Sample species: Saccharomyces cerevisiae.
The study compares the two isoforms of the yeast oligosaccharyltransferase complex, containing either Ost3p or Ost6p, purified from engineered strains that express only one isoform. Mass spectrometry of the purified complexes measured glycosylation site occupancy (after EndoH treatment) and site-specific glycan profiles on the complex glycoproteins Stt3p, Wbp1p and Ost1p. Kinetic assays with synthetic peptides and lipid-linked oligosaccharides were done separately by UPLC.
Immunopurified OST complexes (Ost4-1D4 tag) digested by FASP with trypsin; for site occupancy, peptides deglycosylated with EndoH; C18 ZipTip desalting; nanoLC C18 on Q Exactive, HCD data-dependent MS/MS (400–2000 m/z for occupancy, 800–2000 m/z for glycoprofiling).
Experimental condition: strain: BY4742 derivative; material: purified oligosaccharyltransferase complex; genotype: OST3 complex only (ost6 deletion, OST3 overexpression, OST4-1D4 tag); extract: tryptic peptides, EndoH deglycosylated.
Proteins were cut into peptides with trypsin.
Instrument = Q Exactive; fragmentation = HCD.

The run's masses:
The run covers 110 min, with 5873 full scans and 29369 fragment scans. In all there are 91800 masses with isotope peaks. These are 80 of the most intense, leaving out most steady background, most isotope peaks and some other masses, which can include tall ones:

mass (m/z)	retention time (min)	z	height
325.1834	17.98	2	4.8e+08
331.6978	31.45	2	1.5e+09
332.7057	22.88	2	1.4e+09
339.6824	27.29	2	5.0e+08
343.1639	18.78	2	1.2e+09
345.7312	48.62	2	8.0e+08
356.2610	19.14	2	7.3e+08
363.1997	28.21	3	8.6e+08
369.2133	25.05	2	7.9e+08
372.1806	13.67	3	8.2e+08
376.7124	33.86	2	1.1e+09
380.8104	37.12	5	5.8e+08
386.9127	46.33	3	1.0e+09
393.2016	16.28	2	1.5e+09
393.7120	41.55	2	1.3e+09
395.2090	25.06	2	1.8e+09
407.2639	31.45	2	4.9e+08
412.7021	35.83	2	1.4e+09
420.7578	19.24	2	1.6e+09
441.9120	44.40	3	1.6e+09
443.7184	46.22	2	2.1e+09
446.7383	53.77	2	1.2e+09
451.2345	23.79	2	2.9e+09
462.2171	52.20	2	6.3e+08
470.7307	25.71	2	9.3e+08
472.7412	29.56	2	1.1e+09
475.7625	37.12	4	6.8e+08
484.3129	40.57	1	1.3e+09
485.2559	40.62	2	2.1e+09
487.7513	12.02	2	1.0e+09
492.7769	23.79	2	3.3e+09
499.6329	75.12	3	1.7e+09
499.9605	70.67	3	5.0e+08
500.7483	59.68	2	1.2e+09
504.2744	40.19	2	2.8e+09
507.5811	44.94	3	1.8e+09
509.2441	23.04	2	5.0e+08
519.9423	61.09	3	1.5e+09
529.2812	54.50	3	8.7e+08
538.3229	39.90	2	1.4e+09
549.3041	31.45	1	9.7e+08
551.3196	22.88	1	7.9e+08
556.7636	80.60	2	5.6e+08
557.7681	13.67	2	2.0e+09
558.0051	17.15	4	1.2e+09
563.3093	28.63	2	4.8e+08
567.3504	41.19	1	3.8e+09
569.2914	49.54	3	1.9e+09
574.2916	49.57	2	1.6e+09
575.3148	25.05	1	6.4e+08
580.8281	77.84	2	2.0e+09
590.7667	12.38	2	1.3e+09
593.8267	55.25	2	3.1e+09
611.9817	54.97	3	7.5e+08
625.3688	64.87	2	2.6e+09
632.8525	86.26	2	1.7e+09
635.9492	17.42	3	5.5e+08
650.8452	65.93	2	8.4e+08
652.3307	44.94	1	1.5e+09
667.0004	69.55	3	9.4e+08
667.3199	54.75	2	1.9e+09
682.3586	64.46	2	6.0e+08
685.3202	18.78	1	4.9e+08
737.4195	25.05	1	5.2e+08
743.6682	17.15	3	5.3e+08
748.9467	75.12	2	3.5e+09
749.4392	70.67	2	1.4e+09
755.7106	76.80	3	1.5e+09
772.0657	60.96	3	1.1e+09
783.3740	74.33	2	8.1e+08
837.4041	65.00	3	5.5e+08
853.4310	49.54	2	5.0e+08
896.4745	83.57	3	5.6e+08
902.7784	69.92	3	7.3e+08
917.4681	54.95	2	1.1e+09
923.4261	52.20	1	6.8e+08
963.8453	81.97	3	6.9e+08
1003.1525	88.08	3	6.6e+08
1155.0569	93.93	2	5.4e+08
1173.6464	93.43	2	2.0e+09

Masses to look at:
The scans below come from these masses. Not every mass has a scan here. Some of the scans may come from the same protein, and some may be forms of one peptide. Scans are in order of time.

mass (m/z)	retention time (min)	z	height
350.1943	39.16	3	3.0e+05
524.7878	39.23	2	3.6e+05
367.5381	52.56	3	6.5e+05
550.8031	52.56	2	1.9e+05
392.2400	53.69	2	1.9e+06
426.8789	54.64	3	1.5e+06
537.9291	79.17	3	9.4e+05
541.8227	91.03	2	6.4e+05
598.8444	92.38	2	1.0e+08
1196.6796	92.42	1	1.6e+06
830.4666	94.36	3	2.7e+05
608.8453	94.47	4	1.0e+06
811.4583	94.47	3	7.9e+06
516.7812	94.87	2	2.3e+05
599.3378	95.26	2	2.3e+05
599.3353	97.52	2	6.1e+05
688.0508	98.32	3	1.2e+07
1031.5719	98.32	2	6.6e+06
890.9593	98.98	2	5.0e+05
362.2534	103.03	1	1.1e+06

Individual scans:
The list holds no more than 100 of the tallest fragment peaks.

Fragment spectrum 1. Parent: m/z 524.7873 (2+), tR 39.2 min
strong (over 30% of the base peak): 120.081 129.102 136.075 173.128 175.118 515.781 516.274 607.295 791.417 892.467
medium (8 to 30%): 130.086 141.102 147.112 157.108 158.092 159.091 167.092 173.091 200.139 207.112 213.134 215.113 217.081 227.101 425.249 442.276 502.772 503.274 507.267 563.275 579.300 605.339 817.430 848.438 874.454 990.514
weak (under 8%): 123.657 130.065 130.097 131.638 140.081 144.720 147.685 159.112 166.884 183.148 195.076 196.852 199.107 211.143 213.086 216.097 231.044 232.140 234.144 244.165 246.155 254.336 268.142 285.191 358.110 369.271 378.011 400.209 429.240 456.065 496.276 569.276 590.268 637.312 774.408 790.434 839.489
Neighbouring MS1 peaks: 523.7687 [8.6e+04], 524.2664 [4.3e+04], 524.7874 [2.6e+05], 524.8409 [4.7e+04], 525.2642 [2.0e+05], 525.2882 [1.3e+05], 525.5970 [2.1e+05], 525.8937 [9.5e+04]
What it could be:
  RTWYPLGR [very high]
Fragment ions: 136.075 -> immonium Y | 157.108 -> y(1)-H2O | 158.092 -> y(1)-NH3 | 159.091 -> immonium W | 175.118 -> y(1) | 183.148 -> internal PL-CO | 211.143 -> internal PL | 215.113 -> y(2)-NH3 | 232.140 -> y(2) | 425.249 -> y(4)-NH3 | 442.276 -> y(4) | 515.781 -> parent-H2O++ | 516.274 -> parent-NH3++ | 579.300 -> a(4) | 590.268 -> b(4)-NH3 | 605.339 -> y(5) | 607.295 -> b(4) | 791.417 -> y(6) | 817.430 -> b(6) | 874.454 -> b(7) | 892.467 -> y(7)

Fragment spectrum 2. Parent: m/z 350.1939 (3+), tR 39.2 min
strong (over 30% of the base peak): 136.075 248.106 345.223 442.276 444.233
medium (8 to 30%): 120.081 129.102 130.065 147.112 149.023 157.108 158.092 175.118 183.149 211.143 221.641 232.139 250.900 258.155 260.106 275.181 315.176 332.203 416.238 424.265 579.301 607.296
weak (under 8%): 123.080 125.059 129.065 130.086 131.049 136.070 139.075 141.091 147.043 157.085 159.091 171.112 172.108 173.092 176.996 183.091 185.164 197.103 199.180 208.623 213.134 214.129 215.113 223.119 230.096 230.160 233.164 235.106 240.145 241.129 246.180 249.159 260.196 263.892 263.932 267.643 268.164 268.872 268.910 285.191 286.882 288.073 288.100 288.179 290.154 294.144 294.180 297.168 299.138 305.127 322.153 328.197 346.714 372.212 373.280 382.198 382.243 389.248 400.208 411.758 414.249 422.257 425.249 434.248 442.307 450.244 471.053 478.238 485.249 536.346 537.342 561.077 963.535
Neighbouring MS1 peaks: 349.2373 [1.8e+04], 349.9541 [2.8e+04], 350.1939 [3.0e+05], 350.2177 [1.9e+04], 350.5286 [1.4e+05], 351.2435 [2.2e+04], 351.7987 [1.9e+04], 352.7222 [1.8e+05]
The same neutral mass as scan 1, at another charge and at about the same time. The peaks in common include scan 1's b(4), y(1), y(2) and y(4).
What it could be:
  RTWYPLGR [very high]
Fragment ions: 136.075 -> immonium Y | 157.108 -> y(1)-H2O | 158.092 -> y(1)-NH3 | 159.091 -> immonium W | 171.112 -> internal LG | 175.118 -> y(1) | 183.149 -> internal PL-CO | 211.143 -> internal PL | 214.129 -> y(2)-H2O | 215.113 -> y(2)-NH3 | 221.641 -> y(4)++ | 230.160 -> a(2) | 232.139 -> y(2) | 240.145 -> b(2)-H2O | 241.129 -> b(2)-NH3 | 258.155 -> b(2) | 268.164 -> internal PLG | 328.197 -> y(3)-NH3 | 345.223 -> y(3) | 416.238 -> a(3) | 424.265 -> y(4)-H2O | 425.249 -> y(4)-NH3 | 442.276 -> y(4) | 444.233 -> b(3) | 579.301 -> a(4) | 607.296 -> b(4)

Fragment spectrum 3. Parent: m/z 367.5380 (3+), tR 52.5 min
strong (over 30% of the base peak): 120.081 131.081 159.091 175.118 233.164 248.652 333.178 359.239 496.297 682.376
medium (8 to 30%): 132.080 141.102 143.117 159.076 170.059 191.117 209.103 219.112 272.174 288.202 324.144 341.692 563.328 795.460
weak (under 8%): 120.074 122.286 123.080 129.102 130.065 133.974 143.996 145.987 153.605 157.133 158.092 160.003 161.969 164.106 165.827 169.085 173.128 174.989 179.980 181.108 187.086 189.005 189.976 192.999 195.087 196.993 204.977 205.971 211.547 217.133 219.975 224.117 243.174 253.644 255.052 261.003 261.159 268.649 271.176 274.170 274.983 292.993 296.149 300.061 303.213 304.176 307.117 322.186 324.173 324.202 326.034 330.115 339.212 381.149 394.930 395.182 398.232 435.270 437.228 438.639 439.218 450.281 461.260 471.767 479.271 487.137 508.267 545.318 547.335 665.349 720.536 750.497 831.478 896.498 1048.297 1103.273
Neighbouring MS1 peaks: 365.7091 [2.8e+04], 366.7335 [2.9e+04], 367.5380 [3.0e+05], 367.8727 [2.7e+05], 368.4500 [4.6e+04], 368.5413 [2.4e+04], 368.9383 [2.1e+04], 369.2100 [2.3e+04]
What it could be:
  SAFIWHALR [very high]
Fragment ions: 120.081 -> immonium F | 131.081 -> a(2) | 158.092 -> y(1)-NH3 | 159.076 -> b(2) | 159.091 -> immonium W | 175.118 -> y(1) | 181.108 -> internal HA-CO | 191.117 -> internal AF-CO | 209.103 -> internal HA | 219.112 -> internal AF | 233.164 -> internal FI-CO | 248.652 -> y(4)++ | 261.159 -> internal FI | 271.176 -> y(2)-NH3 | 288.202 -> y(2) | 296.149 -> internal WH-CO | 322.186 -> internal HAL | 324.144 -> internal WH | 333.178 -> y(5)-NH3++ | 341.692 -> y(5)++ | 359.239 -> y(3) | 395.182 -> internal WHA | 398.232 -> y(6)++ | 437.228 -> internal IWH | 471.767 -> y(7)++ | 479.271 -> y(4)-NH3 | 496.297 -> y(4) | 508.267 -> internal IWHA | 665.349 -> y(5)-NH3 | 682.376 -> y(5) | 795.460 -> y(6)

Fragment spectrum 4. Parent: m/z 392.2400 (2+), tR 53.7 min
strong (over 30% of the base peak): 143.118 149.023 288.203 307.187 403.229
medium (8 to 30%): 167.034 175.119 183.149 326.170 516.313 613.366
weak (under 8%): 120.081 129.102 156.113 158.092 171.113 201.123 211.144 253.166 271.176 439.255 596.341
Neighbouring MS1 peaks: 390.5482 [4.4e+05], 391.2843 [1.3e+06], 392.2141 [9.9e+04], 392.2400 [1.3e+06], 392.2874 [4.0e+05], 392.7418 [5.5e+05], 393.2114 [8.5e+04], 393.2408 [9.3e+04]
What it could be:
  GLPIDIR [very high]
Fragment ions: 143.118 -> a(2) | 158.092 -> y(1)-NH3 | 171.113 -> b(2) | 175.119 -> y(1) | 183.149 -> internal LP-CO | 211.144 -> internal LP | 271.176 -> y(2)-NH3 | 288.203 -> y(2) | 307.187 -> y(5)++ | 326.170 -> internal PID | 403.229 -> y(3) | 439.255 -> internal LPID | 516.313 -> y(4) | 596.341 -> y(5)-NH3 | 613.366 -> y(5)

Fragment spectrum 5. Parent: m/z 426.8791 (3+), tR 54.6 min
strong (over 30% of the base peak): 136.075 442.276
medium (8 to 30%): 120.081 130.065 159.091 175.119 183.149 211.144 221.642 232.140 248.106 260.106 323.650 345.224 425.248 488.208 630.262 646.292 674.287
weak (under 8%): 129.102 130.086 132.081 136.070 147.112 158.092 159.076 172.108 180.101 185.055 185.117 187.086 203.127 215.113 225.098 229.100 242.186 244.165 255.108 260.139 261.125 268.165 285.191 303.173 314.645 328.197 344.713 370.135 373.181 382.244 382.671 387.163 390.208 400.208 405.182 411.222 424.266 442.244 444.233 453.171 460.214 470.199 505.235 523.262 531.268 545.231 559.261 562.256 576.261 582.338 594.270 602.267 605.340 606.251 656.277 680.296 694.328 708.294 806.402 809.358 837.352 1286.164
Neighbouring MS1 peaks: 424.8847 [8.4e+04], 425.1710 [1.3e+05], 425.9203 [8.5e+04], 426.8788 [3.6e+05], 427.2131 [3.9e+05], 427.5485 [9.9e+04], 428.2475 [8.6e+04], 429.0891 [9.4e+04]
Against scan 1, this peptide measures about 230.06 Da heavier. Recurring here: scan 1's y(1), y(2), y(4) and y(5). Shifted by that mass: scan 1's b(4) to 837.352 (b(6) here).
What it could be:
  DDRTWYPLGR [very high]
Fragment ions: 136.075 -> immonium Y | 158.092 -> y(1)-NH3 | 159.091 -> immonium W | 175.119 -> y(1) | 183.149 -> internal PL-CO | 211.144 -> internal PL | 215.113 -> y(2)-NH3 | 221.642 -> y(4)++ | 232.140 -> y(2) | 261.125 -> internal YP | 268.165 -> internal PLG | 303.173 -> y(5)++ | 328.197 -> y(3)-NH3 | 345.224 -> y(3) | 370.135 -> b(3)-NH3 | 373.181 -> internal DRT | 387.163 -> b(3) | 424.266 -> y(4)-H2O | 425.248 -> y(4)-NH3 | 442.276 -> y(4) | 444.233 -> internal RTW | 460.214 -> a(4) | 470.199 -> b(4)-H2O | 488.208 -> b(4) | 559.261 -> internal DRTW | 605.340 -> y(5) | 646.292 -> a(5) | 656.277 -> b(5)-H2O | 674.287 -> b(5) | 809.358 -> a(6) | 837.352 -> b(6)

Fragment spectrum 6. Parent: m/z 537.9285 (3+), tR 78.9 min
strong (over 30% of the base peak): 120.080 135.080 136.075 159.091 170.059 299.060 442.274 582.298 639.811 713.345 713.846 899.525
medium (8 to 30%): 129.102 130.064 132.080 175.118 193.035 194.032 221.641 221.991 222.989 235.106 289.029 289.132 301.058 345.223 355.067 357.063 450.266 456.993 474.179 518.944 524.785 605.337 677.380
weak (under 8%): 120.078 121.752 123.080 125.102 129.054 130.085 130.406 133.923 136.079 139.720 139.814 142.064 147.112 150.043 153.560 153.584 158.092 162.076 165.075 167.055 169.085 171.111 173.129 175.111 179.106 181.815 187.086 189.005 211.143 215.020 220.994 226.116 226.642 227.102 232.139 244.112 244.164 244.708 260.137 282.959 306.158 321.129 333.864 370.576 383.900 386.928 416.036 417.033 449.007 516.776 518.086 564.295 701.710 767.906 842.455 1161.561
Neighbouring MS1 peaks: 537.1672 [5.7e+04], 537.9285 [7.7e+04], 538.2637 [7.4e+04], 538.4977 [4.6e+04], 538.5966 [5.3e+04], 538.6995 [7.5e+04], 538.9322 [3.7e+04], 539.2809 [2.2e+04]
Relative to scan 5, this peptide measures about 333.15 Da heavier. Recurring here: that scan's y(1), y(2), y(3), y(4), y(4)++ and y(5).
What it could be:
  WFDDRTWYPLGR [very high]
Fragment ions: 120.080 -> immonium F | 136.075 -> immonium Y | 158.092 -> y(1)-NH3 | 159.091 -> immonium W | 171.111 -> internal LG | 175.118 -> y(1) | 211.143 -> internal PL | 221.641 -> y(4)++ | 232.139 -> y(2) | 306.158 -> a(2) | 345.223 -> y(3) | 442.274 -> y(4) | 524.785 -> y(8)++ | 582.298 -> y(9)++ | 605.337 -> y(5) | 639.811 -> y(10)++ | 713.345 -> y(11)++ | 713.846 -> y(11)++ 13C

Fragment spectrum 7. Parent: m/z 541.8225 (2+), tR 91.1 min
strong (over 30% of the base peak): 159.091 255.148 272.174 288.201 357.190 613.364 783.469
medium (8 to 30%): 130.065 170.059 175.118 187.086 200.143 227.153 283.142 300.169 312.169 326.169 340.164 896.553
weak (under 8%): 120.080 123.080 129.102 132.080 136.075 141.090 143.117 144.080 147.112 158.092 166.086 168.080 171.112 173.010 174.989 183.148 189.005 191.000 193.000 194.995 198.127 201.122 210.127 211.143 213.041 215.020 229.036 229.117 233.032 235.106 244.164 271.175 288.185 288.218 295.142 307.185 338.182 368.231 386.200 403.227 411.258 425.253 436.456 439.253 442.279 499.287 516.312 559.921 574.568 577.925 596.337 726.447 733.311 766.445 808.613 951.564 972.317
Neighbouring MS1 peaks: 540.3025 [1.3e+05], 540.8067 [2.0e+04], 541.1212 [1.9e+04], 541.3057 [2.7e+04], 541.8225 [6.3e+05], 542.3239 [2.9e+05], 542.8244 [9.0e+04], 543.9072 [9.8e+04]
Compared with scan 4, this peptide measures about 299.16 Da heavier. Recurring here: scan 4's y(1), y(2), y(3), y(4), y(5) and y(5)++.
What it could be:
  WLGLPIDIR [very high]
Fragment ions: 143.117 -> internal LG-CO | 158.092 -> y(1)-NH3 | 159.091 -> immonium W | 171.112 -> internal LG | 175.118 -> y(1) | 183.148 -> internal LP-CO | 201.122 -> internal ID-CO | 211.143 -> internal LP | 229.117 -> internal ID | 271.175 -> y(2)-NH3 | 272.174 -> a(2) | 288.201 -> y(2) | 300.169 -> b(2) | 307.185 -> y(5)++ | 326.169 -> internal PID | 357.190 -> b(3) | 386.200 -> y(3)-NH3 | 403.227 -> y(3) | 439.253 -> internal LPID | 499.287 -> y(4)-NH3 | 516.312 -> y(4) | 596.337 -> y(5)-NH3 | 613.364 -> y(5) | 726.447 -> y(6) | 766.445 -> y(7)-NH3 | 783.469 -> y(7) | 896.553 -> y(8)

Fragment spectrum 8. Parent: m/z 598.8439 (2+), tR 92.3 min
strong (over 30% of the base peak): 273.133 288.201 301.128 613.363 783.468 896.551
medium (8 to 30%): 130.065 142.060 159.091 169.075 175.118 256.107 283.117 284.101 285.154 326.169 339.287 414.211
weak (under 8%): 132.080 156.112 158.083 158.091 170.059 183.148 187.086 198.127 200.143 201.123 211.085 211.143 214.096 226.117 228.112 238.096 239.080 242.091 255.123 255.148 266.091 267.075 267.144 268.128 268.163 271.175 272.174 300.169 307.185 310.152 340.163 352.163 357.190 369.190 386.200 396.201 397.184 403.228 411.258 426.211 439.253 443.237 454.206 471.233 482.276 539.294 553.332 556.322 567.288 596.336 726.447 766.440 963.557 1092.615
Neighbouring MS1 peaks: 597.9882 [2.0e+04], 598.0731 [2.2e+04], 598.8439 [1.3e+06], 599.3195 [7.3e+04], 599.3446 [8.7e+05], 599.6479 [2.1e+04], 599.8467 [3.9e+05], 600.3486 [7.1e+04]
Against scan 7, this peptide measures about 114.04 Da heavier. Recurring here: that scan's y(1), y(2), y(3), y(5), y(5)++, y(6), y(7) and y(8). Shifted by that mass: scan 7's b(2) to 414.211 (b(3) here), b(3) to 471.233 (b(4) here).
What it could be:
  NWLGLPIDIR [very high]
Fragment ions: 158.091 -> y(1)-NH3 | 159.091 -> immonium W | 175.118 -> y(1) | 183.148 -> internal LP-CO | 211.143 -> internal LP | 268.163 -> internal GLP | 271.175 -> y(2)-NH3 | 272.174 -> internal WL-CO | 273.133 -> a(2) | 283.117 -> b(2)-H2O | 284.101 -> b(2)-NH3 | 288.201 -> y(2) | 300.169 -> internal WL | 301.128 -> b(2) | 307.185 -> y(5)++ | 326.169 -> internal PID | 357.190 -> internal WLG | 386.200 -> y(3)-NH3 | 396.201 -> b(3)-H2O | 397.184 -> b(3)-NH3 | 403.228 -> y(3) | 414.211 -> b(3) | 439.253 -> internal LPID | 443.237 -> a(4) | 454.206 -> b(4)-NH3 | 471.233 -> b(4) | 567.288 -> b(5)-NH3 | 596.336 -> y(5)-NH3 | 613.363 -> y(5) | 726.447 -> y(6) | 766.440 -> y(7)-NH3 | 783.468 -> y(7) | 896.551 -> y(8)

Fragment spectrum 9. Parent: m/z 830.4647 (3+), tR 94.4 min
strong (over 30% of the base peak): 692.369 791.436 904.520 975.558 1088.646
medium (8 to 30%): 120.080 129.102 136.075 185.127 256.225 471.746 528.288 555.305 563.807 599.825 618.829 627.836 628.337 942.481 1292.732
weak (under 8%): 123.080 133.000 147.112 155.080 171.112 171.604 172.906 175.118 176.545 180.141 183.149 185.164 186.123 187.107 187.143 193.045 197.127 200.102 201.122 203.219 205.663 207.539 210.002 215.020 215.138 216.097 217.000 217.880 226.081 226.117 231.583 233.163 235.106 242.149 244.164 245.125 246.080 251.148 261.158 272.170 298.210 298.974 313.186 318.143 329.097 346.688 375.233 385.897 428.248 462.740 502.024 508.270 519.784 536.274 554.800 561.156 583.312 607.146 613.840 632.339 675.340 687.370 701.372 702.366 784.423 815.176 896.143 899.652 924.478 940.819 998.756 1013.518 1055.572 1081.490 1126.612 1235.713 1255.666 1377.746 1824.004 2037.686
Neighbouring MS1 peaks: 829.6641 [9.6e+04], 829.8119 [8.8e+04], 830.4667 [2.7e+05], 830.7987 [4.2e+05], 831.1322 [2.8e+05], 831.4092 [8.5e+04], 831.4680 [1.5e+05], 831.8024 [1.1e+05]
What it could be:
  EIK[+57.0215]DASAGLLAAGFIAIVPGYISR [low]
  [+57.0215]-EIKDASAGLLAAGFIAIVPGYISR [very low]
  E[+57.0215]IKDASAGLLAAGFIAIVPGYISR [very low]
Same sequence; the site is what is uncertain.
Fragment ions under the best match: 120.080 -> immonium F | 136.075 -> immonium Y | 155.080 -> internal PG | 171.112 -> internal GL | 175.118 -> y(1) | 185.127 -> internal LA | 197.127 -> internal VP | 200.102 -> internal AAG | 201.122 -> internal IS | 215.138 -> a(2) | 216.097 -> internal SAG | 233.163 -> internal FI-CO | 242.149 -> internal AGL | 245.125 -> y(2)-NH3 | 261.158 -> internal FI | 298.210 -> internal LLA | 313.186 -> internal LAAG | 318.143 -> internal PGY | 346.688 -> y(6)++ | 375.233 -> y(3) | 428.248 -> b(3) | 462.740 -> b(9)-H2O++ | 471.746 -> b(9)++ | 528.288 -> b(10)++ | 554.800 -> b(11)-H2O++ | 563.807 -> b(11)++ | 618.829 -> b(13)-H2O++ | 627.836 -> b(13)++ | 628.337 -> b(13)++ 13C | 675.340 -> y(6)-NH3 | 692.369 -> y(6) | 701.372 -> b(14)++ | 784.423 -> b(16)-H2O++ | 791.436 -> y(7) | 904.520 -> y(8) | 924.478 -> b(9)-H2O | 942.481 -> b(9) | 975.558 -> y(9) | 1055.572 -> b(10) | 1088.646 -> y(10) | 1126.612 -> b(11) | 1235.713 -> y(11) | 1292.732 -> y(12)

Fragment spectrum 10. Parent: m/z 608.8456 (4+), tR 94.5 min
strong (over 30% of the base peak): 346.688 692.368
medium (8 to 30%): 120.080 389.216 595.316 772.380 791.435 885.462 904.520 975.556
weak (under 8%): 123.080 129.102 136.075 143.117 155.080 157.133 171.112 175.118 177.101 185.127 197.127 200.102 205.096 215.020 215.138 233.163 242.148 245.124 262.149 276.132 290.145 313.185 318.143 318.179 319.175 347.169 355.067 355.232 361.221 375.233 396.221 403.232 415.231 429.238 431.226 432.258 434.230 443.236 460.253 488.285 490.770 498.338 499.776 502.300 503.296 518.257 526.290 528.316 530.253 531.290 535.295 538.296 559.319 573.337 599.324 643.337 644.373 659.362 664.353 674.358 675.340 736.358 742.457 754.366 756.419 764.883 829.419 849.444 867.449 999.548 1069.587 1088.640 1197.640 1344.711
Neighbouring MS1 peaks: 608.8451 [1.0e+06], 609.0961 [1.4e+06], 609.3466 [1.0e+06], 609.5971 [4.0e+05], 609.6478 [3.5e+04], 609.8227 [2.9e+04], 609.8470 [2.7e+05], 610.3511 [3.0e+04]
What it could be:
  EIKDASAGLLAAGFIAIVPGYISR [very high]
Fragment ions: 120.080 -> immonium F | 136.075 -> immonium Y | 143.117 -> internal GL-CO | 155.080 -> internal PG | 157.133 -> internal LA-CO | 171.112 -> internal GL | 175.118 -> y(1) | 177.101 -> internal GF-CO | 185.127 -> internal LA | 197.127 -> internal VP | 200.102 -> internal AAG | 205.096 -> internal GF | 215.138 -> a(2) | 242.148 -> internal AGL | 245.124 -> y(2)-NH3 | 262.149 -> y(2) | 276.132 -> internal AGF | 313.185 -> internal LAAG | 318.143 -> internal PGY | 318.179 -> internal GFI | 346.688 -> y(6)++ | 347.169 -> internal AAGF | 355.232 -> internal AGLL | 375.233 -> y(3) | 389.216 -> internal AGFI | 396.221 -> y(7)++ | 431.226 -> internal PGYI | 434.230 -> b(9)-H2O++ | 443.236 -> b(9)++ | 488.285 -> y(9)++ | 490.770 -> b(10)-H2O++ | 499.776 -> b(10)++ | 518.257 -> internal PGYIS | 526.290 -> b(11)-H2O++ | 535.295 -> b(11)++ | 538.296 -> y(4) | 595.316 -> y(5) | 599.324 -> b(13)++ | 674.358 -> y(6)-H2O | 675.340 -> y(6)-NH3 | 692.368 -> y(6) | 754.366 -> b(8)-H2O | 772.380 -> b(8) | 791.435 -> y(7) | 867.449 -> b(9)-H2O | 885.462 -> b(9) | 904.520 -> y(8) | 975.556 -> y(9) | 1069.587 -> b(11) | 1088.640 -> y(10) | 1197.640 -> b(13) | 1344.711 -> b(14)

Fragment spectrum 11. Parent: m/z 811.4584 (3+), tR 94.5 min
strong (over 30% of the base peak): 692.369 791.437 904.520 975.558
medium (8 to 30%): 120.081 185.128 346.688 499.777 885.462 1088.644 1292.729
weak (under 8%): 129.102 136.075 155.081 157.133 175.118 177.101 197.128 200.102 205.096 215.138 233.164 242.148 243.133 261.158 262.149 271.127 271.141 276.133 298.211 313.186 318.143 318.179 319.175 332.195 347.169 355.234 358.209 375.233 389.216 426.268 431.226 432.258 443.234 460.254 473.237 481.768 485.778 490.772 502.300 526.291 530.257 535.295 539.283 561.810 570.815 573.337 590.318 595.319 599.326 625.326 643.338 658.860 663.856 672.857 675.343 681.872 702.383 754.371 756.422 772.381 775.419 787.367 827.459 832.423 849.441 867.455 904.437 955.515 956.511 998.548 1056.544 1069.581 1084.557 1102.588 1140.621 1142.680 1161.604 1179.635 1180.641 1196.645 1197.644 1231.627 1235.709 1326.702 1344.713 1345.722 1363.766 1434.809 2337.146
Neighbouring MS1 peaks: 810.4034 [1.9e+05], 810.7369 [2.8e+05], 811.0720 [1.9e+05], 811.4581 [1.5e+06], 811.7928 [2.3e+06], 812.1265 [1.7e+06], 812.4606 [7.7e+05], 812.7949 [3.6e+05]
Same neutral mass as scan 10, at another charge and at about the same time. Recurring here: scan 10's y(3), y(5), y(6), y(6)++, y(7), y(8), y(9) and y(10).
What it could be:
  EIKDASAGLLAAGFIAIVPGYISR [very high]
Fragment ions: 120.081 -> immonium F | 136.075 -> immonium Y | 155.081 -> internal PG | 157.133 -> internal LA-CO | 175.118 -> y(1) | 177.101 -> internal GF-CO | 185.128 -> internal LA | 197.128 -> internal VP | 200.102 -> internal AAG | 205.096 -> internal GF | 215.138 -> a(2) | 233.164 -> internal FI-CO | 242.148 -> internal AGL | 243.133 -> b(2) | 261.158 -> internal FI | 262.149 -> y(2) | 276.133 -> internal AGF | 298.211 -> internal LLA | 313.186 -> internal LAAG | 318.143 -> internal PGY | 318.179 -> internal GFI | 332.195 -> internal FIA | 346.688 -> y(6)++ | 347.169 -> internal AAGF | 355.234 -> internal AGLL | 358.209 -> y(3)-NH3 | 375.233 -> y(3) | 389.216 -> internal AGFI | 431.226 -> internal PGYI | 443.234 -> b(9)++ | 490.772 -> b(10)-H2O++ | 499.777 -> b(10)++ | 526.291 -> b(11)-H2O++ | 535.295 -> b(11)++ | 539.283 -> b(5)-H2O | 561.810 -> b(12)-H2O++ | 570.815 -> b(12)++ | 590.318 -> b(13)-H2O++ | 595.319 -> y(5) | 599.326 -> b(13)++ | 663.856 -> b(14)-H2O++ | 672.857 -> b(14)++ | 675.343 -> y(6)-NH3 | 692.369 -> y(6) | 754.371 -> b(8)-H2O | 772.381 -> b(8) | 791.437 -> y(7) | 867.455 -> b(9)-H2O | 885.462 -> b(9) | 904.520 -> y(8) | 975.558 -> y(9) | 998.548 -> b(10) | 1069.581 -> b(11) | 1088.644 -> y(10) | 1140.621 -> b(12) | 1179.635 -> b(13)-H2O | 1197.644 -> b(13) | 1235.709 -> y(11) | 1292.729 -> y(12) | 1326.702 -> b(14)-H2O | 1344.713 -> b(14) | 1345.722 -> b(14) 13C | 1363.766 -> y(13) | 1434.809 -> y(14)

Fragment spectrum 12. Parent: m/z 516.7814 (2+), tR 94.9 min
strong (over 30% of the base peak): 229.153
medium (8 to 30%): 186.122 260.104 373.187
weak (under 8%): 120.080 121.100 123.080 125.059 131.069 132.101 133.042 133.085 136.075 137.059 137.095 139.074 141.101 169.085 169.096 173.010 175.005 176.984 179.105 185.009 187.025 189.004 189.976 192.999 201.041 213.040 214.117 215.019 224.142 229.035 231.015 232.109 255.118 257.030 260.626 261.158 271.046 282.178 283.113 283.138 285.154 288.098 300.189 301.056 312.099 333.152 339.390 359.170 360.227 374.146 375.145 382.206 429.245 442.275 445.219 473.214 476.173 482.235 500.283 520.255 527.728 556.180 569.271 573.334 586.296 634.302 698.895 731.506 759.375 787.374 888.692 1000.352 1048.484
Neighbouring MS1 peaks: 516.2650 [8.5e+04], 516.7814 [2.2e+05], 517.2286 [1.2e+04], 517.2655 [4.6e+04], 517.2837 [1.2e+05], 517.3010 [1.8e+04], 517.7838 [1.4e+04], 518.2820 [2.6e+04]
What it could be:
  NVC[+57.0215]VLFAPL [very high]
Fragment ions: 120.080 -> immonium F | 132.101 -> y(1) | 133.042 -> immonium C(cam) | 141.101 -> internal AP-CO | 169.096 -> internal AP | 186.122 -> a(2) | 214.117 -> b(2) | 229.153 -> y(2) | 232.109 -> internal VC[+57.0215]-CO | 260.104 -> internal VC[+57.0215] | 261.158 -> internal LF | 282.178 -> y(3)-H2O | 300.189 -> y(3) | 359.170 -> internal VC[+57.0215]V | 360.227 -> internal VLF | 373.187 -> internal C[+57.0215]VL | 374.146 -> b(3) | 429.245 -> y(4)-H2O | 445.219 -> a(4) | 473.214 -> b(4) | 520.255 -> internal C[+57.0215]VLF | 569.271 -> b(5)-NH3 | 586.296 -> b(5) | 787.374 -> b(7)-NH3

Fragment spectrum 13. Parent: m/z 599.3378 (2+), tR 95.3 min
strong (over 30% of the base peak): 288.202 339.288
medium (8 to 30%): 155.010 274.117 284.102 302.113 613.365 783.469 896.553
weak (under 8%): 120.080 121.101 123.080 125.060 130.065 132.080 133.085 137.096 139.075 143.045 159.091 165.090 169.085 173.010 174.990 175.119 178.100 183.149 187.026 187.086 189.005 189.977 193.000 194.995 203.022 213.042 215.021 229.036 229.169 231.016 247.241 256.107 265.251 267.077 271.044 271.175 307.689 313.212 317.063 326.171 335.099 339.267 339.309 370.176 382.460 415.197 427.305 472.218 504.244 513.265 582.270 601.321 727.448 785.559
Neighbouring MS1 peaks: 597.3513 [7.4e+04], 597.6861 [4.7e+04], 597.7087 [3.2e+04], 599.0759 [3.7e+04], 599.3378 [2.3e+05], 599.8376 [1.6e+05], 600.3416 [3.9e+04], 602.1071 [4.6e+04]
Relative to scan 8, this peptide measures about 0.99 Da heavier. Shared peaks include that scan's y(1), y(2), y(5), y(7) and y(8). Shifted by that mass: that scan's b(2) to 302.113, b(3) to 415.197, b(4) to 472.218.
What it could be:
  N[+0.9840]WLGLPIDIR [very high]
Fragment ions: 159.091 -> immonium W | 175.119 -> y(1) | 271.175 -> y(2)-NH3 | 274.117 -> a(2) | 284.102 -> b(2)-H2O | 288.202 -> y(2) | 302.113 -> b(2) | 326.171 -> internal PID | 415.197 -> b(3) | 472.218 -> b(4) | 613.365 -> y(5) | 783.469 -> y(7) | 896.553 -> y(8)

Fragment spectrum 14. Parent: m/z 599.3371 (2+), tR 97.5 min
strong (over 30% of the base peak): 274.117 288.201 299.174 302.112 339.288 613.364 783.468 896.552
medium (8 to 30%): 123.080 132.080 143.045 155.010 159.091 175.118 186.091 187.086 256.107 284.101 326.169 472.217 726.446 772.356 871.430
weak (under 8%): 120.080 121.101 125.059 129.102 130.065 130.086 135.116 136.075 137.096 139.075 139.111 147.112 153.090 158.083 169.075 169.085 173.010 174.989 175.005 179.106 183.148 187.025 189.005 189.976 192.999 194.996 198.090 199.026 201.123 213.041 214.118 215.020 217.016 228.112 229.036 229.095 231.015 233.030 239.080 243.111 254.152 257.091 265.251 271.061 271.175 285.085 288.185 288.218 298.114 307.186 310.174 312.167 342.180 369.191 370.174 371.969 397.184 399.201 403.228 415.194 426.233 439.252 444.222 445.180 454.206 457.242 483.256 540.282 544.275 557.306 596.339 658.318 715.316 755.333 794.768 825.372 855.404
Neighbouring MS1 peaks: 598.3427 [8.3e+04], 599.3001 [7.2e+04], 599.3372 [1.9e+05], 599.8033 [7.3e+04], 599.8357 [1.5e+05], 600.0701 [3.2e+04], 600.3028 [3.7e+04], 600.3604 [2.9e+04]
Same precursor as scan 13, but 2 min later. The peaks in common include scan 13's b(2), b(3), b(4), y(1), y(2), y(5), y(7) and y(8).
What it could be:
  N[+0.9840]WLGLPIDIR [very high]
Fragment ions: 159.091 -> immonium W | 175.118 -> y(1) | 271.175 -> y(2)-NH3 | 274.117 -> a(2) | 284.101 -> b(2)-H2O | 285.085 -> b(2)-NH3 | 288.201 -> y(2) | 302.112 -> b(2) | 307.186 -> y(5)++ | 326.169 -> internal PID | 397.184 -> b(3)-H2O | 403.228 -> y(3) | 415.194 -> b(3) | 439.252 -> internal LPID | 444.222 -> a(4) | 454.206 -> b(4)-H2O | 472.217 -> b(4) | 596.339 -> y(5)-NH3 | 613.364 -> y(5) | 726.446 -> y(6) | 783.468 -> y(7) | 896.552 -> y(8)

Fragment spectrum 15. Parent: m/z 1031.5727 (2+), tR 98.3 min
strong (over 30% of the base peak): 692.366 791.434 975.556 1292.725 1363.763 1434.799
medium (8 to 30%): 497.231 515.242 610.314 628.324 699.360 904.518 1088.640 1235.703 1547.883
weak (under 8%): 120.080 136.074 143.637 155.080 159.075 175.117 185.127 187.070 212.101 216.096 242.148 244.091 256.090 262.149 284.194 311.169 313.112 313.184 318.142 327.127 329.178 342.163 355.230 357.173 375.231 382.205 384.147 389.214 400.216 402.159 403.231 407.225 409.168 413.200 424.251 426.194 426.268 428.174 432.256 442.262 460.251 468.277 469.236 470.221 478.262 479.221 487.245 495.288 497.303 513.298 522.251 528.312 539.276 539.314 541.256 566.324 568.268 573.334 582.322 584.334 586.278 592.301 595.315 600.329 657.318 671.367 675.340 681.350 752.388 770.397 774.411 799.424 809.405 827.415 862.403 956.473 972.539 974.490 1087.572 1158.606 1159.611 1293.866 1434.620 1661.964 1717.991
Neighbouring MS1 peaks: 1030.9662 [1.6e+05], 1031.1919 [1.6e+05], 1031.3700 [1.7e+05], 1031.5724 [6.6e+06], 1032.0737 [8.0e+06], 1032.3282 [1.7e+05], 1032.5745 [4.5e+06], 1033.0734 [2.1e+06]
Relative to scan 10, this peptide measures about 370.22 Da lighter. Shared peaks include scan 10's y(2), y(3), y(5), y(6), y(7), y(8), y(9) and y(10). Moved by the same mass: scan 10's b(8) to 402.159 (b(5) here), b(9) to 515.242 (b(6) here), b(11) to 699.360 (b(8) here), b(13) to 827.415 (b(10) here), b(14) to 974.490 (b(11) here).
What it could be:
  DASAGLLAAGFIAIVPGYISR [very high]
Fragment ions: 120.080 -> immonium F | 136.074 -> immonium Y | 155.080 -> internal PG | 159.075 -> a(2) | 175.117 -> y(1) | 185.127 -> internal LA | 187.070 -> b(2) | 216.096 -> internal SAG | 242.148 -> internal AGL | 256.090 -> b(3)-H2O | 262.149 -> y(2) | 284.194 -> internal GLL | 313.184 -> internal LAAG | 318.142 -> internal PGY | 327.127 -> b(4)-H2O | 329.178 -> internal SAGL | 355.230 -> internal AGLL | 375.231 -> y(3) | 384.147 -> b(5)-H2O | 389.214 -> internal AGFI | 402.159 -> b(5) | 487.245 -> a(6) | 497.231 -> b(6)-H2O | 515.242 -> b(6) | 595.315 -> y(5) | 600.329 -> a(7) | 610.314 -> b(7)-H2O | 628.324 -> b(7) | 671.367 -> a(8) | 675.340 -> y(6)-NH3 | 681.350 -> b(8)-H2O | 692.366 -> y(6) | 699.360 -> b(8) | 752.388 -> b(9)-H2O | 770.397 -> b(9) | 774.411 -> y(7)-NH3 | 791.434 -> y(7) | 799.424 -> a(10) | 809.405 -> b(10)-H2O | 827.415 -> b(10) | 904.518 -> y(8) | 956.473 -> b(11)-H2O | 974.490 -> b(11) | 975.556 -> y(9) | 1087.572 -> b(12) | 1088.640 -> y(10) | 1158.606 -> b(13) | 1159.611 -> b(13) 13C | 1235.703 -> y(11) | 1292.725 -> y(12) | 1363.763 -> y(13) | 1434.799 -> y(14) | 1547.883 -> y(15) | 1717.991 -> y(17)

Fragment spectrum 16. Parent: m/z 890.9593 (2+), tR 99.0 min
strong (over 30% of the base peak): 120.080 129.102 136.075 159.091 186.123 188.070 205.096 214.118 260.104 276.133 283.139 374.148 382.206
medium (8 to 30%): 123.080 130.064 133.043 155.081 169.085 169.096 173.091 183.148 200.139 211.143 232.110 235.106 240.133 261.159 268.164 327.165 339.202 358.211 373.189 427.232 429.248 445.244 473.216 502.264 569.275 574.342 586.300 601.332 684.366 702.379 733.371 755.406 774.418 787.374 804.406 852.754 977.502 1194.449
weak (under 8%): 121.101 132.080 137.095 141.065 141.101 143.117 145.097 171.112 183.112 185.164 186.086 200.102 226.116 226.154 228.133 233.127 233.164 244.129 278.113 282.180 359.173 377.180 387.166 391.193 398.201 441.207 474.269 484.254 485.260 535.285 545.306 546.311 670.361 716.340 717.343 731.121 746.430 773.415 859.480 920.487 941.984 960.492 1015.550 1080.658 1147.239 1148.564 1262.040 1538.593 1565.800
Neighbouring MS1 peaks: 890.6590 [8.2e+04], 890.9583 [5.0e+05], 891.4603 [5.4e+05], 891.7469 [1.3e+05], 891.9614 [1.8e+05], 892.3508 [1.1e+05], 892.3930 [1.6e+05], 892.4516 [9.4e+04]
Relative to scan 12, the neutral mass is about 748.36 Da heavier. The peaks in common include that scan's b(2), b(3), b(4) and b(5). Shifted by that mass: that scan's y(2) to 977.502 (y(9) here).
What it could be:
  NVC[+57.0215]VLFAPLFSGVTAW [very high]
Fragment ions: 120.080 -> immonium F | 133.043 -> immonium C(cam) | 159.091 -> immonium W | 186.123 -> a(2) | 205.096 -> y(1) | 214.118 -> b(2) | 226.116 -> internal SGV-H2O | 244.129 -> internal SGV | 276.133 -> y(2) | 282.180 -> internal APL | 358.211 -> internal PLF | 359.173 -> y(3)-H2O | 373.189 -> internal C[+57.0215]VL | 374.148 -> b(3) | 377.180 -> y(3) | 391.193 -> internal FSGV | 429.248 -> internal LFAP | 445.244 -> internal PLFS | 473.216 -> b(4) | 502.264 -> internal PLFSG | 569.275 -> b(5)-NH3 | 586.300 -> b(5) | 601.332 -> internal PLFSGV | 716.340 -> b(6)-NH3 | 733.371 -> b(6) | 787.374 -> b(7)-NH3 | 804.406 -> b(7) | 977.502 -> y(9)

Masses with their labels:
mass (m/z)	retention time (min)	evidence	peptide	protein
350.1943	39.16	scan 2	RTWYPLGR	STT3
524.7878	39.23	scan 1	RTWYPLGR	STT3
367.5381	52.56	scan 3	SAFIWHALR	STT3
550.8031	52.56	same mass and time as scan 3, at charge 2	SAFIWHALR	STT3
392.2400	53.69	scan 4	GLPIDIR	STT3
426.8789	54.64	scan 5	DDRTWYPLGR	STT3
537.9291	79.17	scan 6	WFDDRTWYPLGR	STT3
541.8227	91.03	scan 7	WLGLPIDIR	STT3
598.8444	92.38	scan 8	NWLGLPIDIR	STT3
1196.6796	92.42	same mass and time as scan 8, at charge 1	NWLGLPIDIR	STT3
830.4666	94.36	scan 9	EIK[+57.0215]DASAGLLAAGFIAIVPGYISR (only a guess)	STT3, if the peptide is right
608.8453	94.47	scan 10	EIKDASAGLLAAGFIAIVPGYISR	STT3
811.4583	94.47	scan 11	EIKDASAGLLAAGFIAIVPGYISR	STT3
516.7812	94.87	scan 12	NVC[+57.0215]VLFAPL	STT3
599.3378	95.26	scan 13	N[+0.9840]WLGLPIDIR	STT3
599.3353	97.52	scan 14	N[+0.9840]WLGLPIDIR	STT3
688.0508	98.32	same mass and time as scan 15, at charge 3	DASAGLLAAGFIAIVPGYISR	STT3
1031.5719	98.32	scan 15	DASAGLLAAGFIAIVPGYISR	STT3
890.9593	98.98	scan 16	NVC[+57.0215]VLFAPLFSGVTAW	STT3
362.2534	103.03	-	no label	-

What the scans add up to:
- Scans 1, 2, 3, 4, 5, 6, 7, 8, 10, 11, 12, 13, 14, 15 and 16: 11 peptides of Dolichyl-diphosphooligosaccharide--protein glycosyltransferase subunit STT3 (STT3, P39007). These scans cover residues 69-80, 94-128 and 136-159 of its 718 residues. Scan 9 may belong here too.